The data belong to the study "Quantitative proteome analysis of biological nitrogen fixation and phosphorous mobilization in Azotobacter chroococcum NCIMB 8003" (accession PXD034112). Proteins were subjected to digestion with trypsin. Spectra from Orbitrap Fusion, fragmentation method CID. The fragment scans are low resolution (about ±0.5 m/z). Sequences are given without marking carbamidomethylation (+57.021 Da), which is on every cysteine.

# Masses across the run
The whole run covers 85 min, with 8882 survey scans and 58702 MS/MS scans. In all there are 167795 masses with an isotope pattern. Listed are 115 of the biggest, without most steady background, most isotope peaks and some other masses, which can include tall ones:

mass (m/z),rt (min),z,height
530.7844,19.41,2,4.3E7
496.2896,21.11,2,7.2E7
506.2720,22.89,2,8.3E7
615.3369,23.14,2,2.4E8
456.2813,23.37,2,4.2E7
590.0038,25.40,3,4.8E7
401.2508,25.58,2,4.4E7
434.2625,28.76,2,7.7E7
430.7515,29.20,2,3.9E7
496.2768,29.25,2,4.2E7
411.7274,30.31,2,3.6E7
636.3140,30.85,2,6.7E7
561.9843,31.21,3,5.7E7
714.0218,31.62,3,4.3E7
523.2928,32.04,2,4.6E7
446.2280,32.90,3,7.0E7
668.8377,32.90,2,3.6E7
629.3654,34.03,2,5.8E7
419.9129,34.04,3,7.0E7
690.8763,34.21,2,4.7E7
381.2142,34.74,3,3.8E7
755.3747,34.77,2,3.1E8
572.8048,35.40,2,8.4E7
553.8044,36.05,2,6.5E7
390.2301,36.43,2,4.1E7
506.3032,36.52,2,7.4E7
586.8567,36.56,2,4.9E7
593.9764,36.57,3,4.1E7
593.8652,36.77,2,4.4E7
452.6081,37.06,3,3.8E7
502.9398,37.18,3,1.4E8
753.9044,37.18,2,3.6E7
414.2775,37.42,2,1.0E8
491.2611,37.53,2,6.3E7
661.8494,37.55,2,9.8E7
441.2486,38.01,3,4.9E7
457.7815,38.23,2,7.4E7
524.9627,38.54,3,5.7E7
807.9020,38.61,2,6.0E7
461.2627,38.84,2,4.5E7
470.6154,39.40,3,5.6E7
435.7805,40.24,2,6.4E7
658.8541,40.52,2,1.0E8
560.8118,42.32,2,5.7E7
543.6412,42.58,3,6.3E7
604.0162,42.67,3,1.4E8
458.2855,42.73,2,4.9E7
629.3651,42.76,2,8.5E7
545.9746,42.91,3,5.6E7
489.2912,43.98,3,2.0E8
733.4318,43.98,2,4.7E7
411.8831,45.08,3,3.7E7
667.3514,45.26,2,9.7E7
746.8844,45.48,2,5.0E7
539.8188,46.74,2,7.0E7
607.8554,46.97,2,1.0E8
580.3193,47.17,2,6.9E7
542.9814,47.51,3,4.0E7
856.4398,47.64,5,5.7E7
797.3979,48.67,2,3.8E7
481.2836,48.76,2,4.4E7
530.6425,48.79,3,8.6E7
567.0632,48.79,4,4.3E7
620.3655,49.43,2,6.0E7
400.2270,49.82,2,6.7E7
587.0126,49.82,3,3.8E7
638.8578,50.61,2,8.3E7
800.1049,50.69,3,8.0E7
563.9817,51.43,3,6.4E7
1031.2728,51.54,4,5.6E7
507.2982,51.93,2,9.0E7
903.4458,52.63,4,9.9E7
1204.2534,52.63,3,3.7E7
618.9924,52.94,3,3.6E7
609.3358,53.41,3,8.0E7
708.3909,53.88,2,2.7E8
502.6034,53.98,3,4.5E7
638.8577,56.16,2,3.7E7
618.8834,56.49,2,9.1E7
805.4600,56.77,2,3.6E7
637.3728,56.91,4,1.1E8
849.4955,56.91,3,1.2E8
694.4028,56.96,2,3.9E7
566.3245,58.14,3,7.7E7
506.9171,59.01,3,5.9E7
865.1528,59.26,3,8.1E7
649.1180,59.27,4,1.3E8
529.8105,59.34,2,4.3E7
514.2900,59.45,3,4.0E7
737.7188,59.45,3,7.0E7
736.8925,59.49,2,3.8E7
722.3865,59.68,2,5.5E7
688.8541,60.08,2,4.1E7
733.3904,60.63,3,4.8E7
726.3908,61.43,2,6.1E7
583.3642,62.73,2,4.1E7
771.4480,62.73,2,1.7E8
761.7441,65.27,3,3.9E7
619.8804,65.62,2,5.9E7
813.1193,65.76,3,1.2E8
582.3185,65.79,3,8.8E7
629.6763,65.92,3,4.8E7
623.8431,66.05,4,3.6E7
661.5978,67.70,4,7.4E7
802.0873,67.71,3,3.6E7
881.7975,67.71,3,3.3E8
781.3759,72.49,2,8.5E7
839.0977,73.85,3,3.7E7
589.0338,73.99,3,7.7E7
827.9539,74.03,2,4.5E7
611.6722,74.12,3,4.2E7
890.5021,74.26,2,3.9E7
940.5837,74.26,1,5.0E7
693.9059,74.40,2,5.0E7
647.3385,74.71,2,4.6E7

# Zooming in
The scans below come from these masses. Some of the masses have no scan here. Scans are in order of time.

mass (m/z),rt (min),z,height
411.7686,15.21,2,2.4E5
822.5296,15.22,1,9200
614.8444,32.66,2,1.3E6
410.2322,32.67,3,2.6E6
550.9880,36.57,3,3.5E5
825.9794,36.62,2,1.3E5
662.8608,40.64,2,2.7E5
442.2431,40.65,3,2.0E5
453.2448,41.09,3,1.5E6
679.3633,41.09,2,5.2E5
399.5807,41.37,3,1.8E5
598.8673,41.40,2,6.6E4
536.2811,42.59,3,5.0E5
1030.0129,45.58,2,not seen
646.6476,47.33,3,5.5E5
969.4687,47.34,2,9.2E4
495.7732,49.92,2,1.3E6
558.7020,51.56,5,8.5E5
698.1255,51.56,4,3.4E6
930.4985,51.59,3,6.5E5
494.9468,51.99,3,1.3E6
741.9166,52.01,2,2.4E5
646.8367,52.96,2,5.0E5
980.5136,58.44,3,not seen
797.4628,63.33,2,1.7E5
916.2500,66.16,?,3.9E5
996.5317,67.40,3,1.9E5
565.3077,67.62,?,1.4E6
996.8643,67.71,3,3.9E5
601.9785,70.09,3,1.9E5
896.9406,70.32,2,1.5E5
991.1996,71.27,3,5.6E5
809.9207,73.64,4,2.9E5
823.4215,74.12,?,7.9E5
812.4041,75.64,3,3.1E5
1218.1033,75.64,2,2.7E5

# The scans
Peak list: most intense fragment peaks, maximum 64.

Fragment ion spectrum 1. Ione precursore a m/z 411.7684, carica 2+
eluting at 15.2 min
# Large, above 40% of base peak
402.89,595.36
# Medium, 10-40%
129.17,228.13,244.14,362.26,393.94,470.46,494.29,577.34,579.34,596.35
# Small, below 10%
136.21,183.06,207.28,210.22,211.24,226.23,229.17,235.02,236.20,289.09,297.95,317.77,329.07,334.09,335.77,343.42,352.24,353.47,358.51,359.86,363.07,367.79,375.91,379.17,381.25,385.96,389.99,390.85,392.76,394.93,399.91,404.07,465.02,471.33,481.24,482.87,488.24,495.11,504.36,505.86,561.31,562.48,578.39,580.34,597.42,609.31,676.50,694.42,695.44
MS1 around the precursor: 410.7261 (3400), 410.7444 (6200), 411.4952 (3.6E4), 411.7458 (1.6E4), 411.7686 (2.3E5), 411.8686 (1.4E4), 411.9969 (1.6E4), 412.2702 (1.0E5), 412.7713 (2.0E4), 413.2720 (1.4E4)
Match: VKTLHPK - almost certain
Explained peaks:
402.89 → precursor-H2O^2
595.36 → y_5
596.35 → y_5 iso1
362.26 → y_6^2
244.14 → y_2
129.17 → y_1-H2O
579.34 → b_5
228.13 → b_2
494.29 → y_4
577.34 → y_5-H2O
226.23 → y_2-H2O
580.34 → b_5 iso1
495.11 → y_4 iso1
329.07 → b_3
561.31 → b_5-H2O

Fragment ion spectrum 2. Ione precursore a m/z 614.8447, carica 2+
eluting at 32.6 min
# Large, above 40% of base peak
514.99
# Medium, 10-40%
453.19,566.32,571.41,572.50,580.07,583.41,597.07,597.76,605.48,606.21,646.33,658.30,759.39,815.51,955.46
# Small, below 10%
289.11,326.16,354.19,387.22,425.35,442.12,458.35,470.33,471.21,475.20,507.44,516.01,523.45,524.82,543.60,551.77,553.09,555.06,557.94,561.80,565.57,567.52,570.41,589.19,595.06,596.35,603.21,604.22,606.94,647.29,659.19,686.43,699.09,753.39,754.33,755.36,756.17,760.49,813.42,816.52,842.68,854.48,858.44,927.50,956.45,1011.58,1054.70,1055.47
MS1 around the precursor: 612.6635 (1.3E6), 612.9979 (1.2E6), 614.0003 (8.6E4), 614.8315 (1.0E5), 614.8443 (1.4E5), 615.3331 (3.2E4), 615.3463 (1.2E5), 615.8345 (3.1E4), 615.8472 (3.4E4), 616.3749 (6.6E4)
Match: AEGREDIAIVR - almost certain
Explained peaks:
514.99 → y_9^2
571.41 → y_5
658.30 → b_6
572.50 → y_5 iso1
955.46 → b_9
815.51 → y_7
458.35 → y_4
1054.70 → b_10
659.19 → b_6 iso1
956.45 → b_9 iso1
686.43 → y_6
754.33 → b_7-NH3
1011.58 → y_9-NH3
816.52 → y_7 iso1
387.22 → y_3
753.39 → b_7-H2O
927.50 → a_9

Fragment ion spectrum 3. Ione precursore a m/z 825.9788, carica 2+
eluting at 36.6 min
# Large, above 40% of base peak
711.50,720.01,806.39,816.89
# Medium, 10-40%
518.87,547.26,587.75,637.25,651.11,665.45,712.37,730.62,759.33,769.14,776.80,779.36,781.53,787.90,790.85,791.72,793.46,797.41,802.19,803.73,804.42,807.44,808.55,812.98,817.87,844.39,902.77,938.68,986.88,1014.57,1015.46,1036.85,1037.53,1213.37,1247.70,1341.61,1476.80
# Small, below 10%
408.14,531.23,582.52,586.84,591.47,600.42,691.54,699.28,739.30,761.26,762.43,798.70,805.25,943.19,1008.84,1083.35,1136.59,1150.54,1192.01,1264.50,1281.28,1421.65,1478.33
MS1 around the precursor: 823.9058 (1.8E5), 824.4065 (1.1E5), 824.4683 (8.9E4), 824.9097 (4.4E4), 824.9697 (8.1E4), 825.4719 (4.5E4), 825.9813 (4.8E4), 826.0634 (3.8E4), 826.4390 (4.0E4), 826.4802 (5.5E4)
Match: VIPGNRPSNTLVVER - highly likely
Explained peaks:
816.89 → precursor-H2O^2
720.01 → y_13^2
1014.57 → y_9
1476.80 → b_14
1341.61 → y_12
1015.46 → y_9 iso1
637.25 → b_6
804.42 → b_8-NH3
739.30 → b_14^2

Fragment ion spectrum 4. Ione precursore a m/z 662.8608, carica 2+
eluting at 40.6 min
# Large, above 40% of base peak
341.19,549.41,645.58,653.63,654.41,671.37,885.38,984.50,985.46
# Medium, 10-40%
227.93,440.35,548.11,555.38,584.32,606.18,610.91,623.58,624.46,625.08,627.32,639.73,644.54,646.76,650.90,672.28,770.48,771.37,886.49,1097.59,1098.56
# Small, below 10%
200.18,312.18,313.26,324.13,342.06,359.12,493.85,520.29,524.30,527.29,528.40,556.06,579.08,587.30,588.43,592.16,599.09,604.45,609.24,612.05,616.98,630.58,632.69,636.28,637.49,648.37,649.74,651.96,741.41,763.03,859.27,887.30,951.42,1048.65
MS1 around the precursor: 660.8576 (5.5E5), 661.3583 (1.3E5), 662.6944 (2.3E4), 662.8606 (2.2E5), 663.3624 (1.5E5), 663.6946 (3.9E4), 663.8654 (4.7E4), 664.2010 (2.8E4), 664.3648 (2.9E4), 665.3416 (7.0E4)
Match: NLLVDVSGNTHR - almost certain
Explained peaks:
984.50 → y_9
885.38 → y_8
671.37 → y_6
341.19 → b_3
549.41 → y_10^2
653.63 → precursor-H2O^2
985.46 → y_9 iso1
770.48 → y_7
584.32 → y_5
886.49 → y_8 iso1
1097.59 → y_10
440.35 → b_4
672.28 → y_6 iso1
555.38 → b_5
771.37 → y_7 iso1
324.13 → b_3-NH3
200.18 → a_2
313.26 → a_3
312.18 → y_2
741.41 → b_7
527.29 → y_4

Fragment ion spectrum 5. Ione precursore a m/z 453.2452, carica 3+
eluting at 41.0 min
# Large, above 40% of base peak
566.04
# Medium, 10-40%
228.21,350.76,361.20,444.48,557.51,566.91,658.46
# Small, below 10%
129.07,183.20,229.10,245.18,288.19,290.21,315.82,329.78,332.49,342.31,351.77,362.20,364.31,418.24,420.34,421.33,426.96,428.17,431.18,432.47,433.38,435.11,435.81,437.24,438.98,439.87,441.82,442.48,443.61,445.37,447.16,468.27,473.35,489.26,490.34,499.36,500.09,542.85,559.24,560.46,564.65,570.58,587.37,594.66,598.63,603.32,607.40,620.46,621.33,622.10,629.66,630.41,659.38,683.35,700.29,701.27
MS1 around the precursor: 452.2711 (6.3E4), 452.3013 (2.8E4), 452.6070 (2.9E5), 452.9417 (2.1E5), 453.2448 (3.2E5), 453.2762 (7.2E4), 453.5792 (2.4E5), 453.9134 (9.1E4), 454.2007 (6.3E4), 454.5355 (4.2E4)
Match: VKPFWPNQADR - almost certain
Explained peaks:
566.04 → y_9^2
350.76 → y_6^2
228.21 → b_2
361.20 → y_3
658.46 → b_5
489.26 → y_4
659.38 → b_5 iso1
700.29 → y_6
603.32 → y_5
290.21 → y_2
362.20 → y_3 iso1

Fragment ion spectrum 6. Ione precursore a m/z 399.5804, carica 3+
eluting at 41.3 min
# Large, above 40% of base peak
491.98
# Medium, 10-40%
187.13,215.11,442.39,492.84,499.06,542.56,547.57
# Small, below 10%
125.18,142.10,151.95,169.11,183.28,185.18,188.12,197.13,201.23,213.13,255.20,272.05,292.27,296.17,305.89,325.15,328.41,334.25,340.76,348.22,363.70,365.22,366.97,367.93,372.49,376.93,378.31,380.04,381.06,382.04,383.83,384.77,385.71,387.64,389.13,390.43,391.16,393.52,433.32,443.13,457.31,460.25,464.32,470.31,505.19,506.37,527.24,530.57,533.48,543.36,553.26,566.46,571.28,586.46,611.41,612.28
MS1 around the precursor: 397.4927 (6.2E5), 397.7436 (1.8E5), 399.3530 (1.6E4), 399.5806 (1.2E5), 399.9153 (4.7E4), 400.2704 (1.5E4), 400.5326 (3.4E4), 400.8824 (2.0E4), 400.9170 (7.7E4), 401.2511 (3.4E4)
Match: LTVDGAVLRPR - highly likely
Explained peaks:
491.98 → y_9^2
542.56 → y_10^2
215.11 → b_2
442.39 → y_8^2
187.13 → a_2
384.77 → y_7^2
296.17 → b_3-H2O
272.05 → y_2
197.13 → b_2-H2O
255.20 → y_2-NH3

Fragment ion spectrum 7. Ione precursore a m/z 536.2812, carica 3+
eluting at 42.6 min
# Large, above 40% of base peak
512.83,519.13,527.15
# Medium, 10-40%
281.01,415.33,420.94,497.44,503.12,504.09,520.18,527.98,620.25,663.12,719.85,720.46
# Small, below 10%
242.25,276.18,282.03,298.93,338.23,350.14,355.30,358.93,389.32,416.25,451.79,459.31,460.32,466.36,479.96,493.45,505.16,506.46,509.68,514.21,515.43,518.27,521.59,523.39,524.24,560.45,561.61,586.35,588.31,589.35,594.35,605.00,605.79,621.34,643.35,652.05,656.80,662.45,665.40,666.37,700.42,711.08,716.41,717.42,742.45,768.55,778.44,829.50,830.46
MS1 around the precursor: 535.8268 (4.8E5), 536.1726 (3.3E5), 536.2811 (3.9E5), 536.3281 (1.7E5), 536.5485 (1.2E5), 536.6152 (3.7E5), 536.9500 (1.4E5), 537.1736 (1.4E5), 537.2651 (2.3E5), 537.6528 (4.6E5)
Match: APDDYSELGVTGKVR - more likely than not or APDDYSEIGVTGKVR - less likely
Explained peaks for the first candidate:
512.83 → y_14^3
281.01 → y_5^2
719.85 → y_13^2
415.33 → y_8^2
605.00 → y_11^2
768.55 → y_14^2
716.41 → y_7
662.45 → y_12^2
560.45 → y_5
778.44 → b_7
459.31 → y_4
829.50 → y_8

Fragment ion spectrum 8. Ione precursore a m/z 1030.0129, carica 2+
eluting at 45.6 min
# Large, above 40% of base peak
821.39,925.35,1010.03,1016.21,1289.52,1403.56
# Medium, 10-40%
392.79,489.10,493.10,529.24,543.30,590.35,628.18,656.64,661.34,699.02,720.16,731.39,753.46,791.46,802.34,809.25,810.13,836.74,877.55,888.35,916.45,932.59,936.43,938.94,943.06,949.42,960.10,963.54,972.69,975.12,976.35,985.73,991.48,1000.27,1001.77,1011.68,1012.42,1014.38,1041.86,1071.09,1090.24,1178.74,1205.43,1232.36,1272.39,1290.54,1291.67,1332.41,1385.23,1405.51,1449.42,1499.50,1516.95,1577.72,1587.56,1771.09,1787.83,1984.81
Match: LAVSTALNGPGEQSGSGCTPR - almost certain
Explained peaks:
1403.56 → y_14
1289.52 → y_13
821.39 → y_8
888.35 → y_18^2
1232.36 → y_12
963.54 → b_11-H2O
949.42 → y_9
1787.83 → b_19
1290.54 → y_13 iso1
753.46 → b_8-NH3
543.30 → b_6
590.35 → y_5

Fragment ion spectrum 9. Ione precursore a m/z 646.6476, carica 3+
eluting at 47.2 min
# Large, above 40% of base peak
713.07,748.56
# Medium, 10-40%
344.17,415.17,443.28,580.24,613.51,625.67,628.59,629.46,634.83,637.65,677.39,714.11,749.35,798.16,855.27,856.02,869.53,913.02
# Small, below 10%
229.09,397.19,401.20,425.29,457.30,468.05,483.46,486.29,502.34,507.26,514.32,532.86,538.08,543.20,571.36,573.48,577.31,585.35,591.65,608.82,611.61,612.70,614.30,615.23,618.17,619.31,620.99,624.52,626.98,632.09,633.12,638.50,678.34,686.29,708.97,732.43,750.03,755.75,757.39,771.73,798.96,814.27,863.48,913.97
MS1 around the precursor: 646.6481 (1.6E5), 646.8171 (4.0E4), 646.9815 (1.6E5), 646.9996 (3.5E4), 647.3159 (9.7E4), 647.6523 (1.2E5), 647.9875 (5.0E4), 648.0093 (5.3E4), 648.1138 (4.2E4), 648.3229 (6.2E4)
Match: LDDVAAECVHAAPDDLAR - almost certain
Explained peaks:
748.56 → y_14^2
713.07 → y_13^2
855.27 → y_16^2
344.17 → b_3
415.17 → a_4 or y_8^2
677.39 → y_12^2
798.16 → y_15^2
443.28 → b_4
913.02 → y_17^2
612.70 → y_11^2
514.32 → b_5
532.86 → y_10^2
571.36 → y_5-H2O
626.98 → b_12^2
457.30 → y_4-NH3
585.35 → b_6
425.29 → b_4-H2O
483.46 → y_9^2
757.39 → y_7

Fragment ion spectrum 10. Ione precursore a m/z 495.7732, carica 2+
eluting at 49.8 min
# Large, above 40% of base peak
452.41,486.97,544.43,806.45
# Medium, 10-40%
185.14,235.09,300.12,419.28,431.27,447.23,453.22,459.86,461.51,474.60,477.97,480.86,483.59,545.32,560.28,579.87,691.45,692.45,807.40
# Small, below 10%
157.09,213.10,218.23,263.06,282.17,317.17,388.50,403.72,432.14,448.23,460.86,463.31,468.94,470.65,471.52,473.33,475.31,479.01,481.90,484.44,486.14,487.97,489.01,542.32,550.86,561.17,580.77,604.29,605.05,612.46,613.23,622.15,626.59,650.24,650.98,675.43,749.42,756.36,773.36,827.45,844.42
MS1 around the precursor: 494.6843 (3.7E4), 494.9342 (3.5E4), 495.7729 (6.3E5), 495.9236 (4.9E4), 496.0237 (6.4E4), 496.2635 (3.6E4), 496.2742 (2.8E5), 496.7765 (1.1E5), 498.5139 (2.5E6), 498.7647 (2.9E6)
Match: SPDFLNVAK - almost certain
Explained peaks:
452.41 → y_8^2
806.45 → y_7
486.97 → precursor-H2O^2
544.43 → y_5
691.45 → y_6
431.27 → y_4
807.40 → y_7 iso1
300.12 → b_3
447.23 → b_4
692.45 → y_6 iso1
185.14 → b_2
545.32 → y_5 iso1
560.28 → b_5
317.17 → y_3
282.17 → b_3-H2O
773.36 → b_7
157.09 → a_2
844.42 → b_8
432.14 → y_4 iso1
827.45 → b_8-NH3
218.23 → y_2
448.23 → b_4 iso1
756.36 → b_7-NH3
403.72 → y_7^2
561.17 → b_5 iso1
542.32 → b_5-H2O

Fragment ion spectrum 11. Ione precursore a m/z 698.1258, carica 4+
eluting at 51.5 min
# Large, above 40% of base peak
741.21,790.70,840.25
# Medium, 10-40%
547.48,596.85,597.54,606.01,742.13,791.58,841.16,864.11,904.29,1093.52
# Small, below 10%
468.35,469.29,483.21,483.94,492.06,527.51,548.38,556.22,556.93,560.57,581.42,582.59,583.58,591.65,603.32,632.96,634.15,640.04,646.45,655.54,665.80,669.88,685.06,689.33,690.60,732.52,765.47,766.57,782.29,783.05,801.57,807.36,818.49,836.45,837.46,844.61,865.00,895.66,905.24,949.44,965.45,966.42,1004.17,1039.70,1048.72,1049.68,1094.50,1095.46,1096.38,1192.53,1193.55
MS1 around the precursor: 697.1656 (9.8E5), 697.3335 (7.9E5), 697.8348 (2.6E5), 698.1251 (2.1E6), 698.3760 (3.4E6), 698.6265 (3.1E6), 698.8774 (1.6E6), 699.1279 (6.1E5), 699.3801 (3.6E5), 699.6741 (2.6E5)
Match: EAGLSHTSAEQVVTDNEKQALLAHLK - almost certain
Explained peaks:
790.70 → y_14^2
741.21 → y_13^2
840.25 → y_15^2
864.11 → y_24^3
904.29 → y_16^2
1093.52 → b_11-H2O
606.01 → b_12^2
527.51 → y_14^3
807.36 → y_22^3
581.42 → y_5
646.45 → b_13-H2O^2 or y_17^3
836.45 → b_9-H2O
765.47 → y_7
965.45 → b_10-H2O
468.35 → y_4
837.46 → b_9-H2O iso1
966.42 → b_10-H2O iso1
1192.53 → b_12-H2O
766.57 → y_7 iso1

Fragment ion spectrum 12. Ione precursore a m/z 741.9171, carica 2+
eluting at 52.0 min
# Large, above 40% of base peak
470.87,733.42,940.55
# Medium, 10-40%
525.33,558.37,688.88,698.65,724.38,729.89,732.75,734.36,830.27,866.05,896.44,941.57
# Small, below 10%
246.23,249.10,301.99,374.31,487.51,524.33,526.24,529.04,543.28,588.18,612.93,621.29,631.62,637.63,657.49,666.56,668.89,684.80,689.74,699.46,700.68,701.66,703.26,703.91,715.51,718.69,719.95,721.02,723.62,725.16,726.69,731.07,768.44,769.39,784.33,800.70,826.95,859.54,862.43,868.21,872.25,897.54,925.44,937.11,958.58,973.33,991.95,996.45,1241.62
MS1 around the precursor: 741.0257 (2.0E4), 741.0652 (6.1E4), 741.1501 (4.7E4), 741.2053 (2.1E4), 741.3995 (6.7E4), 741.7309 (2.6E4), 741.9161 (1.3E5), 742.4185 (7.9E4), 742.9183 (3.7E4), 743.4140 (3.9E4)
Match: QLGEDPWVAIKAR - almost certain
Explained peaks:
470.87 → y_8^2
940.55 → y_8
732.75 → precursor-H2O^2
525.33 → b_5-H2O
941.57 → y_8 iso1
558.37 → y_5
925.44 → b_8
543.28 → b_5
621.29 → y_11^2
996.45 → b_9
246.23 → y_2
1241.62 → y_11
374.31 → y_3
657.49 → y_6
487.51 → y_4

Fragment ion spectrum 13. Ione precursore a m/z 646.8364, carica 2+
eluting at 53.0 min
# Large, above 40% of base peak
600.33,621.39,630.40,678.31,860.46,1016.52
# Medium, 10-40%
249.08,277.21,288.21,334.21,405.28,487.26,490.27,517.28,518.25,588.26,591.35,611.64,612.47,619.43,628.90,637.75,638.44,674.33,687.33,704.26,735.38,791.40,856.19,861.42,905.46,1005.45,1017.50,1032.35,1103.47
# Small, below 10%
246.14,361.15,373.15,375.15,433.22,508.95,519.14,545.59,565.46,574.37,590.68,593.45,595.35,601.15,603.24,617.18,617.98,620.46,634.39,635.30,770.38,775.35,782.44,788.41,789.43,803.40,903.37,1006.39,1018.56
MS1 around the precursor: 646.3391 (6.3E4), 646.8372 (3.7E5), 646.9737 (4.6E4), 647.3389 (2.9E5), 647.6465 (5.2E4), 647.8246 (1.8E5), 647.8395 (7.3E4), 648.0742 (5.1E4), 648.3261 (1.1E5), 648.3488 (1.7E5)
Match: YIGVGEGVDDLR - almost certain
Explained peaks:
1016.52 → y_10
860.46 → y_8
600.33 → y_5-NH3
1017.50 → y_10 iso1
637.75 → precursor-H2O^2
674.33 → y_6
249.08 → a_2
405.28 → a_4
861.42 → y_8 iso1
591.35 → a_6
288.21 → y_2
1005.45 → b_10
490.27 → b_5
277.21 → b_2
334.21 → b_3
619.43 → b_6
518.25 → y_4
508.95 → y_10^2
433.22 → b_4
803.40 → y_7
565.46 → y_11^2
601.15 → y_5-NH3 iso1
1006.39 → b_10 iso1
775.35 → b_8

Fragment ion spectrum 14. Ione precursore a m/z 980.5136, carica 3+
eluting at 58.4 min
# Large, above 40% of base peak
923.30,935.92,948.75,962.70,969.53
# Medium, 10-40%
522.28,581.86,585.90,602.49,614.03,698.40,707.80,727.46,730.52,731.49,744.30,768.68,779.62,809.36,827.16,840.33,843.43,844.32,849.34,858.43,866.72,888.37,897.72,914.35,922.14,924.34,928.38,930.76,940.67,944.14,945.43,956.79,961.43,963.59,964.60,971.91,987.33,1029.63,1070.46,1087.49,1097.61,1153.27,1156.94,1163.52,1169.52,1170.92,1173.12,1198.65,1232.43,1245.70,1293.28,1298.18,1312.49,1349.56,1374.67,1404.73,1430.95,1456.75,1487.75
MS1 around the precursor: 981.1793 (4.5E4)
Match: QAREENDNLQLAALEQEEKQAATLAR - highly likely
Explained peaks:
935.92 → y_17^2
744.30 → y_13^2
730.52 → y_7
858.43 → y_8
1163.52 → y_21^2
843.43 → b_7
779.62 → y_14^2
602.49 → y_6
914.35 → y_24^3
1169.52 → b_20^2
731.49 → y_7 iso1
1070.46 → b_9
1198.65 → b_10
727.46 → b_13^2
844.32 → b_7 iso1

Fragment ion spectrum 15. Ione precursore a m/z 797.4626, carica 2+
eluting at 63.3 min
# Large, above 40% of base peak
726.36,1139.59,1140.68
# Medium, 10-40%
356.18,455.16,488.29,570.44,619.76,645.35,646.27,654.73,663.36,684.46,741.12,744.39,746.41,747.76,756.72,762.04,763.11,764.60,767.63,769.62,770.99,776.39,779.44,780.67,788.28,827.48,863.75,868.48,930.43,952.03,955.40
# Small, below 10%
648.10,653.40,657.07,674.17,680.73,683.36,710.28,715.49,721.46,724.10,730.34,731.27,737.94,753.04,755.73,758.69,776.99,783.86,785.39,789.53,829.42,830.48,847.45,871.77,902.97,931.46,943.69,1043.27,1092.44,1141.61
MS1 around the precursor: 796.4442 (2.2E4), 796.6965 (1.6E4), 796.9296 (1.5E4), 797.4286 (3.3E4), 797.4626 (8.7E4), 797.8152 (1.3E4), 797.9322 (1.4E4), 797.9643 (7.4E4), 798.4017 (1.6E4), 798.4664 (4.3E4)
Match: LLEVPSGATPGGLLNR - highly likely
Explained peaks:
1139.59 → y_12
726.36 → y_7
1140.68 → y_12 iso1
570.44 → y_12^2
788.28 → precursor-H2O^2
868.48 → b_9
356.18 → b_3
741.12 → y_15^2
455.16 → b_4
955.40 → y_10
684.46 → y_14^2
827.48 → y_8

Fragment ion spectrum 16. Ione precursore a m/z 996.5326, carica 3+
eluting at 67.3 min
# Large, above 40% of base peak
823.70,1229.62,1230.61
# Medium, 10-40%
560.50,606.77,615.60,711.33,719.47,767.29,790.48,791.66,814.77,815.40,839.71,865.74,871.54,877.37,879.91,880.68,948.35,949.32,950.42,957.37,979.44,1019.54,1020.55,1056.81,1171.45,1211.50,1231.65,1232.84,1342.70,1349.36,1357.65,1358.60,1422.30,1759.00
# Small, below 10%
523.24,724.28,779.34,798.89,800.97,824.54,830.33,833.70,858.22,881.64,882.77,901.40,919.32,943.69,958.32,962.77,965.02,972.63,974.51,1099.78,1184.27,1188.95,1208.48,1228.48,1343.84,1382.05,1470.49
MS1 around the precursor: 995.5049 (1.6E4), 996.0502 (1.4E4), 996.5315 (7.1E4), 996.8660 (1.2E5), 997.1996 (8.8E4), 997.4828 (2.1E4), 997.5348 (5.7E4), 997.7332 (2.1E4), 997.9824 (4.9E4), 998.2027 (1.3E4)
Match: FINTM(+15.99)TQKPVVEQLLPLAASDDEGVQK - highly likely
Explained peaks:
1229.62 → y_12
1230.61 → y_12 iso1
823.70 → b_14^2
948.35 → y_9
879.91 → b_15^2
767.29 → b_13^2
877.37 → y_8
790.48 → y_7
1020.55 → b_18^2
1019.54 → y_10
949.32 → y_9 iso1
1759.00 → b_15
1342.70 → y_13
1357.65 → b_25^2
615.60 → y_12^2
719.47 → y_14-H2O^2
1099.78 → b_20^2
724.28 → b_6
1343.84 → y_13 iso1

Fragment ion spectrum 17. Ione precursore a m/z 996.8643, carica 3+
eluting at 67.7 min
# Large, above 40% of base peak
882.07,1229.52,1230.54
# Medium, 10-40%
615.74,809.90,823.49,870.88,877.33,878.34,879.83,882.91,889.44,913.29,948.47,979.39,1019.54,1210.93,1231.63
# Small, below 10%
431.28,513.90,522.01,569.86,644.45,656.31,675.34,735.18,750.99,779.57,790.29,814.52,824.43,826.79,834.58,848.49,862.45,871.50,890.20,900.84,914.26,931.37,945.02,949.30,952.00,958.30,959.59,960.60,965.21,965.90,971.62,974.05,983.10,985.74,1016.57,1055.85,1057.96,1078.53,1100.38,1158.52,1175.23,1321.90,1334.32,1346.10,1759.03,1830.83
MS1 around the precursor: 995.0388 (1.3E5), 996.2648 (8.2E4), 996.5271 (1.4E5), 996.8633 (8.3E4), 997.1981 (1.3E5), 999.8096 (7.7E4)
Match: FINTM(+15.99)TQKPVVEQLLPLAASDDEGVQK as its M+1 isotope - highly likely
Explained peaks:
1229.52 → y_12
948.47 → y_9
823.49 → b_14^2
879.83 → b_15^2
615.74 → y_12^2
877.33 → y_8
1019.54 → y_10
870.88 → b_15-H2O^2
878.34 → y_8 iso1
1158.52 → b_10-H2O
1055.85 → b_19^2
675.34 → y_6
790.29 → y_7
931.37 → y_9-NH3
814.52 → b_14-H2O^2
949.30 → y_9 iso1
1759.03 → b_15
431.28 → y_4

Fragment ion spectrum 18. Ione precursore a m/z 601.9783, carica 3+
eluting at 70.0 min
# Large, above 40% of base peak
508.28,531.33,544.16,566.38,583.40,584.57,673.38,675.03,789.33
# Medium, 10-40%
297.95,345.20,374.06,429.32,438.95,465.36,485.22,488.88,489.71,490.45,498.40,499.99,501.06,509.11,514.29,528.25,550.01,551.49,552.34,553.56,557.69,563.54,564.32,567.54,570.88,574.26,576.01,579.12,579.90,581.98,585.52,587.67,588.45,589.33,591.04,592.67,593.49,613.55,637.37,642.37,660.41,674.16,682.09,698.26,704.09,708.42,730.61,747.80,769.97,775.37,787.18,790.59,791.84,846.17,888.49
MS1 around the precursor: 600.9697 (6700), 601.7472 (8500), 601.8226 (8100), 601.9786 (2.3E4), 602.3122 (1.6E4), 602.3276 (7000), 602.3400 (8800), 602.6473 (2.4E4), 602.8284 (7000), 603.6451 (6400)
Match: QRLEDFPNMAAWLGR - almost certain
Explained peaks:
531.33 → y_4
566.38 → b_9^2
673.38 → y_6
508.28 → y_9^2
789.33 → b_6
501.06 → b_8^2
581.98 → y_10^2
730.61 → b_12^2
642.37 → b_5
637.37 → b_11^2
787.18 → b_13^2
345.20 → y_3
704.09 → y_12^2

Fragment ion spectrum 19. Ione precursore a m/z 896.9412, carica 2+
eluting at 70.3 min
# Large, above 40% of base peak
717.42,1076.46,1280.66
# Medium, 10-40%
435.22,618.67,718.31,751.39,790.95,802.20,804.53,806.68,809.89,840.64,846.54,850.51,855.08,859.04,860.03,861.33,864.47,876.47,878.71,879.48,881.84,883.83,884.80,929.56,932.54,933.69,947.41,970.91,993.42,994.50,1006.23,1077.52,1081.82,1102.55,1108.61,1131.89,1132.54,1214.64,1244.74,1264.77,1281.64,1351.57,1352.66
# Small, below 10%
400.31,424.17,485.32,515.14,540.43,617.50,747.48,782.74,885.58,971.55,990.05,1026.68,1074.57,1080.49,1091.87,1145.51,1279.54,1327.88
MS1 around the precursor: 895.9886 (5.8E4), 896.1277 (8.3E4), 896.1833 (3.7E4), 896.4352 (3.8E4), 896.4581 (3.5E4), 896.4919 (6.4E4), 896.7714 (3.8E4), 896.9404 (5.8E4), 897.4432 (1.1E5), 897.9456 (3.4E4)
Match: GLAEAAGDDFEPNAFLR - highly likely
Explained peaks:
717.42 → y_6
1280.66 → y_11
1076.46 → b_11
846.54 → y_7
1281.64 → y_11 iso1
718.31 → y_6 iso1
1077.52 → b_11 iso1
993.42 → y_8
1108.61 → y_9
1351.57 → y_12
1352.66 → y_12 iso1
435.22 → y_3
947.41 → b_10
994.50 → y_8 iso1
485.32 → a_6
424.17 → b_5-H2O

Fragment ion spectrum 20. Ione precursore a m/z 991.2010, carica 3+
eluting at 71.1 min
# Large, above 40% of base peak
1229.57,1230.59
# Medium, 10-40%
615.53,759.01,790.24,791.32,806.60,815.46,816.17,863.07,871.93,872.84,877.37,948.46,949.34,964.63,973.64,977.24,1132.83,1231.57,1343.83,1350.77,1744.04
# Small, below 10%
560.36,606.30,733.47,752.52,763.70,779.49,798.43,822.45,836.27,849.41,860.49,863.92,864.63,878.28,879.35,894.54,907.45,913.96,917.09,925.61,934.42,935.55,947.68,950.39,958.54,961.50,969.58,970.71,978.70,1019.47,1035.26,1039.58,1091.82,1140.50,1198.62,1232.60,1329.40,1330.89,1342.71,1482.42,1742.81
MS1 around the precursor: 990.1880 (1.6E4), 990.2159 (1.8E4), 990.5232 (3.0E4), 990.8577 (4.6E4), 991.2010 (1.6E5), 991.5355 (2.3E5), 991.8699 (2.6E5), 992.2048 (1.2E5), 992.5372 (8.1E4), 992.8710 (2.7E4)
Relative to scan 16, the neutral mass is about 15.99 Da lighter. The peaks in common include that scan's y_7, y_8, y_9, y_10, y_12, y_12^2 and y_13. Shifted by that mass, divided by the ion's charge: that scan's b_13^2 to 759.01, b_14^2 to 815.46, b_15 to 1742.81, b_15^2 to 871.93, b_20^2 to 1091.82.
Match: FINTMTQKPVVEQLLPLAASDDEGVQK - highly likely
Explained peaks:
1229.57 → y_12
1230.59 → y_12 iso1
877.37 → y_8
815.46 → b_14^2
615.53 → y_12^2
948.46 → y_9
790.24 → y_7
977.24 → b_17^2
759.01 → b_13^2
871.93 → b_15^2
863.07 → b_15-H2O^2
1132.83 → y_21^2
806.60 → b_14-H2O^2
949.34 → y_9 iso1
791.32 → y_7 iso1
964.63 → b_8
560.36 → y_5
878.28 → y_8 iso1
1742.81 → b_15
836.27 → b_7
1019.47 → y_10
1342.71 → y_13
1091.82 → b_20^2

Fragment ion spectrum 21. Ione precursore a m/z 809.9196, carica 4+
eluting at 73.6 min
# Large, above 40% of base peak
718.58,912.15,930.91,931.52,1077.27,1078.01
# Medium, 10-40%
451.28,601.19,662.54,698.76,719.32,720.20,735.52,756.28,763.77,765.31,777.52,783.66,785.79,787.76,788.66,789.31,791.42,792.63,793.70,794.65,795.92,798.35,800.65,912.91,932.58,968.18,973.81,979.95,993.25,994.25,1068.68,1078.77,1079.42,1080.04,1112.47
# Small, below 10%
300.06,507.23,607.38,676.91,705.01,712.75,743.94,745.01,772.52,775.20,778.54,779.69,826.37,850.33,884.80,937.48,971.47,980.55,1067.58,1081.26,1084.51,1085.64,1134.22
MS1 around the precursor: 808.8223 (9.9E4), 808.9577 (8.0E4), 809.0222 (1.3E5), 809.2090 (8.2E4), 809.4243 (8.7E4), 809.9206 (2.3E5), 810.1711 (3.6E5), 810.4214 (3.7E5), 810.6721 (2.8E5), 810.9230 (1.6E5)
Match: GELFGPGNAQLPAPNMLMVDRITHISDTGGK - highly likely
Explained peaks:
1077.27 → y_20^2
912.15 → y_26^3
930.91 → y_27^3
718.58 → y_20^3
993.25 → y_18^2
662.54 → y_18^3
601.19 → b_6
1067.58 → b_11-NH3
1084.51 → b_11
971.47 → b_10
772.52 → b_8
300.06 → b_3
826.37 → b_9-NH3

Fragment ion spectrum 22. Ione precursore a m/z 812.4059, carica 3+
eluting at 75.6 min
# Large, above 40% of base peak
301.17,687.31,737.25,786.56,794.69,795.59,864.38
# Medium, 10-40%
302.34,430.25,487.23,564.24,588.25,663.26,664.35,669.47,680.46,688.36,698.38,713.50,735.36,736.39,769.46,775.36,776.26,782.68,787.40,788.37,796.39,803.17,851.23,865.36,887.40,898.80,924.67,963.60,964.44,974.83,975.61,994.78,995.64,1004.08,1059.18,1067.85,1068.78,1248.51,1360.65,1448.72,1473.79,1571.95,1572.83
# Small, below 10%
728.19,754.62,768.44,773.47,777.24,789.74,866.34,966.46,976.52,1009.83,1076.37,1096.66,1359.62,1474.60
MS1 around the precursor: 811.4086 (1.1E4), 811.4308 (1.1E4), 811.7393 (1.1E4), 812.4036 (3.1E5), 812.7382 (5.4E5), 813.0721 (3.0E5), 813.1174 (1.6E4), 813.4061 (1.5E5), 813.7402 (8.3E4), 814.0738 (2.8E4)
Match: LACQTIVTDEDLLVEFTGEPGGA - almost certain
Explained peaks:
786.56 → b_14^2 or b_7
301.17 → y_4
687.31 → b_6
737.25 → b_13^2
864.38 → y_9
994.78 → b_18-H2O^2
735.36 → y_8
680.46 → b_12^2
851.23 → b_15^2
963.60 → y_10
1571.95 → b_14
1059.18 → b_19-H2O^2
924.67 → b_16^2
588.25 → y_7
1572.83 → b_14 iso1
964.44 → y_10 iso1
865.36 → y_9 iso1
769.46 → b_7-NH3
487.23 → y_6
430.25 → y_5
887.40 → b_8
688.36 → b_6 iso1
768.44 → b_7-H2O
1076.37 → y_11
1359.62 → b_12
728.19 → b_13-H2O^2

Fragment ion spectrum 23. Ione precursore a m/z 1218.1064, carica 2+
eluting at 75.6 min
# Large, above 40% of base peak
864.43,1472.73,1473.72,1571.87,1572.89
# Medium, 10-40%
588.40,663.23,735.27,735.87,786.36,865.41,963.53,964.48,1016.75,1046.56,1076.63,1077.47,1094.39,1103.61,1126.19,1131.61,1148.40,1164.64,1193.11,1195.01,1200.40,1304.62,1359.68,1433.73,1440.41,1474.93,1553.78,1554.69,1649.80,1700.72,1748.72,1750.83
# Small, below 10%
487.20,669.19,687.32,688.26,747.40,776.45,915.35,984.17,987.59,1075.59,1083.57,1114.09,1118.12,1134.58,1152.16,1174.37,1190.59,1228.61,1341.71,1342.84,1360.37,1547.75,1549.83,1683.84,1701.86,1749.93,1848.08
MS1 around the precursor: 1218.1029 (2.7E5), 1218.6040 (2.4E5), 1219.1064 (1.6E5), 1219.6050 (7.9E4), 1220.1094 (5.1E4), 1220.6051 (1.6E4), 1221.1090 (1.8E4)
Same neutral mass as scan 22, in a different charge state and at about the same time. Recurring here: that scan's b_12, b_14, y_6, y_7, y_8, y_9, y_10 and y_11.
Match: LACQTIVTDEDLLVEFTGEPGGA - highly likely
Explained peaks:
864.43 → y_9
1571.87 → b_14
1473.72 → b_13 iso1
1572.89 → b_14 iso1
1472.73 → b_13
1359.68 → b_12
588.40 → y_7
963.53 → y_10
1553.78 → b_14-H2O
735.27 → y_8
1649.80 → y_16
865.41 → y_9 iso1
1433.73 → y_14
1076.63 → y_11
1304.62 → y_13
1131.61 → b_10
786.36 → b_7
1748.72 → y_17
1103.61 → a_10
964.48 → y_10 iso1
687.32 → b_6
487.20 → y_6
1683.84 → b_15-NH3
1228.61 → b_11-H2O
1848.08 → b_16
1342.84 → b_12-NH3
1341.71 → b_12-H2O

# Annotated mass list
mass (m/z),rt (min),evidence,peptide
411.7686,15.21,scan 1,VKTLHPK
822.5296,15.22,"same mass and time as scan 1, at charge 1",VKTLHPK
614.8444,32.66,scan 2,AEGREDIAIVR
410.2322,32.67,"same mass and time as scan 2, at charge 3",AEGREDIAIVR
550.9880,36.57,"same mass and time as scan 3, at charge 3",VIPGNRPSNTLVVER
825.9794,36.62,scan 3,VIPGNRPSNTLVVER
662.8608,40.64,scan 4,NLLVDVSGNTHR
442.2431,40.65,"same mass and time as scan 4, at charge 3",NLLVDVSGNTHR
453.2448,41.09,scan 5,VKPFWPNQADR
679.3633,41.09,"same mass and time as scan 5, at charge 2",VKPFWPNQADR
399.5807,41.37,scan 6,LTVDGAVLRPR
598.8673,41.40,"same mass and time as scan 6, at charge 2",LTVDGAVLRPR
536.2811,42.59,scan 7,APDDYSELGVTGKVR (I or L uncertain)
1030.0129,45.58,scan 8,LAVSTALNGPGEQSGSGCTPR
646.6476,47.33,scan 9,LDDVAAECVHAAPDDLAR
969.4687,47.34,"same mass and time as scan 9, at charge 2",LDDVAAECVHAAPDDLAR
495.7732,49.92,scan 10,SPDFLNVAK
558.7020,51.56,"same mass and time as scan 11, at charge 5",EAGLSHTSAEQVVTDNEKQALLAHLK
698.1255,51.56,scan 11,EAGLSHTSAEQVVTDNEKQALLAHLK
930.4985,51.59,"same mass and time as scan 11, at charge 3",EAGLSHTSAEQVVTDNEKQALLAHLK
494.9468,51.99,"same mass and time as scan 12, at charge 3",QLGEDPWVAIKAR
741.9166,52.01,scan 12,QLGEDPWVAIKAR
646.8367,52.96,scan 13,YIGVGEGVDDLR
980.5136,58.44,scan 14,QAREENDNLQLAALEQEEKQAATLAR
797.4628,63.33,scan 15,LLEVPSGATPGGLLNR
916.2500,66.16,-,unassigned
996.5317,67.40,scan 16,FINTM(+15.99)TQKPVVEQLLPLAASDDEGVQK
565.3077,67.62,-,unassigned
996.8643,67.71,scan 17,FINTM(+15.99)TQKPVVEQLLPLAASDDEGVQK as its M+1 isotope
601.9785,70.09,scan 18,QRLEDFPNMAAWLGR
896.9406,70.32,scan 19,GLAEAAGDDFEPNAFLR
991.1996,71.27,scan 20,FINTMTQKPVVEQLLPLAASDDEGVQK
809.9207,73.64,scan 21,GELFGPGNAQLPAPNMLMVDRITHISDTGGK
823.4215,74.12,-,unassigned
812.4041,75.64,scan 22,LACQTIVTDEDLLVEFTGEPGGA
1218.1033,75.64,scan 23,LACQTIVTDEDLLVEFTGEPGGA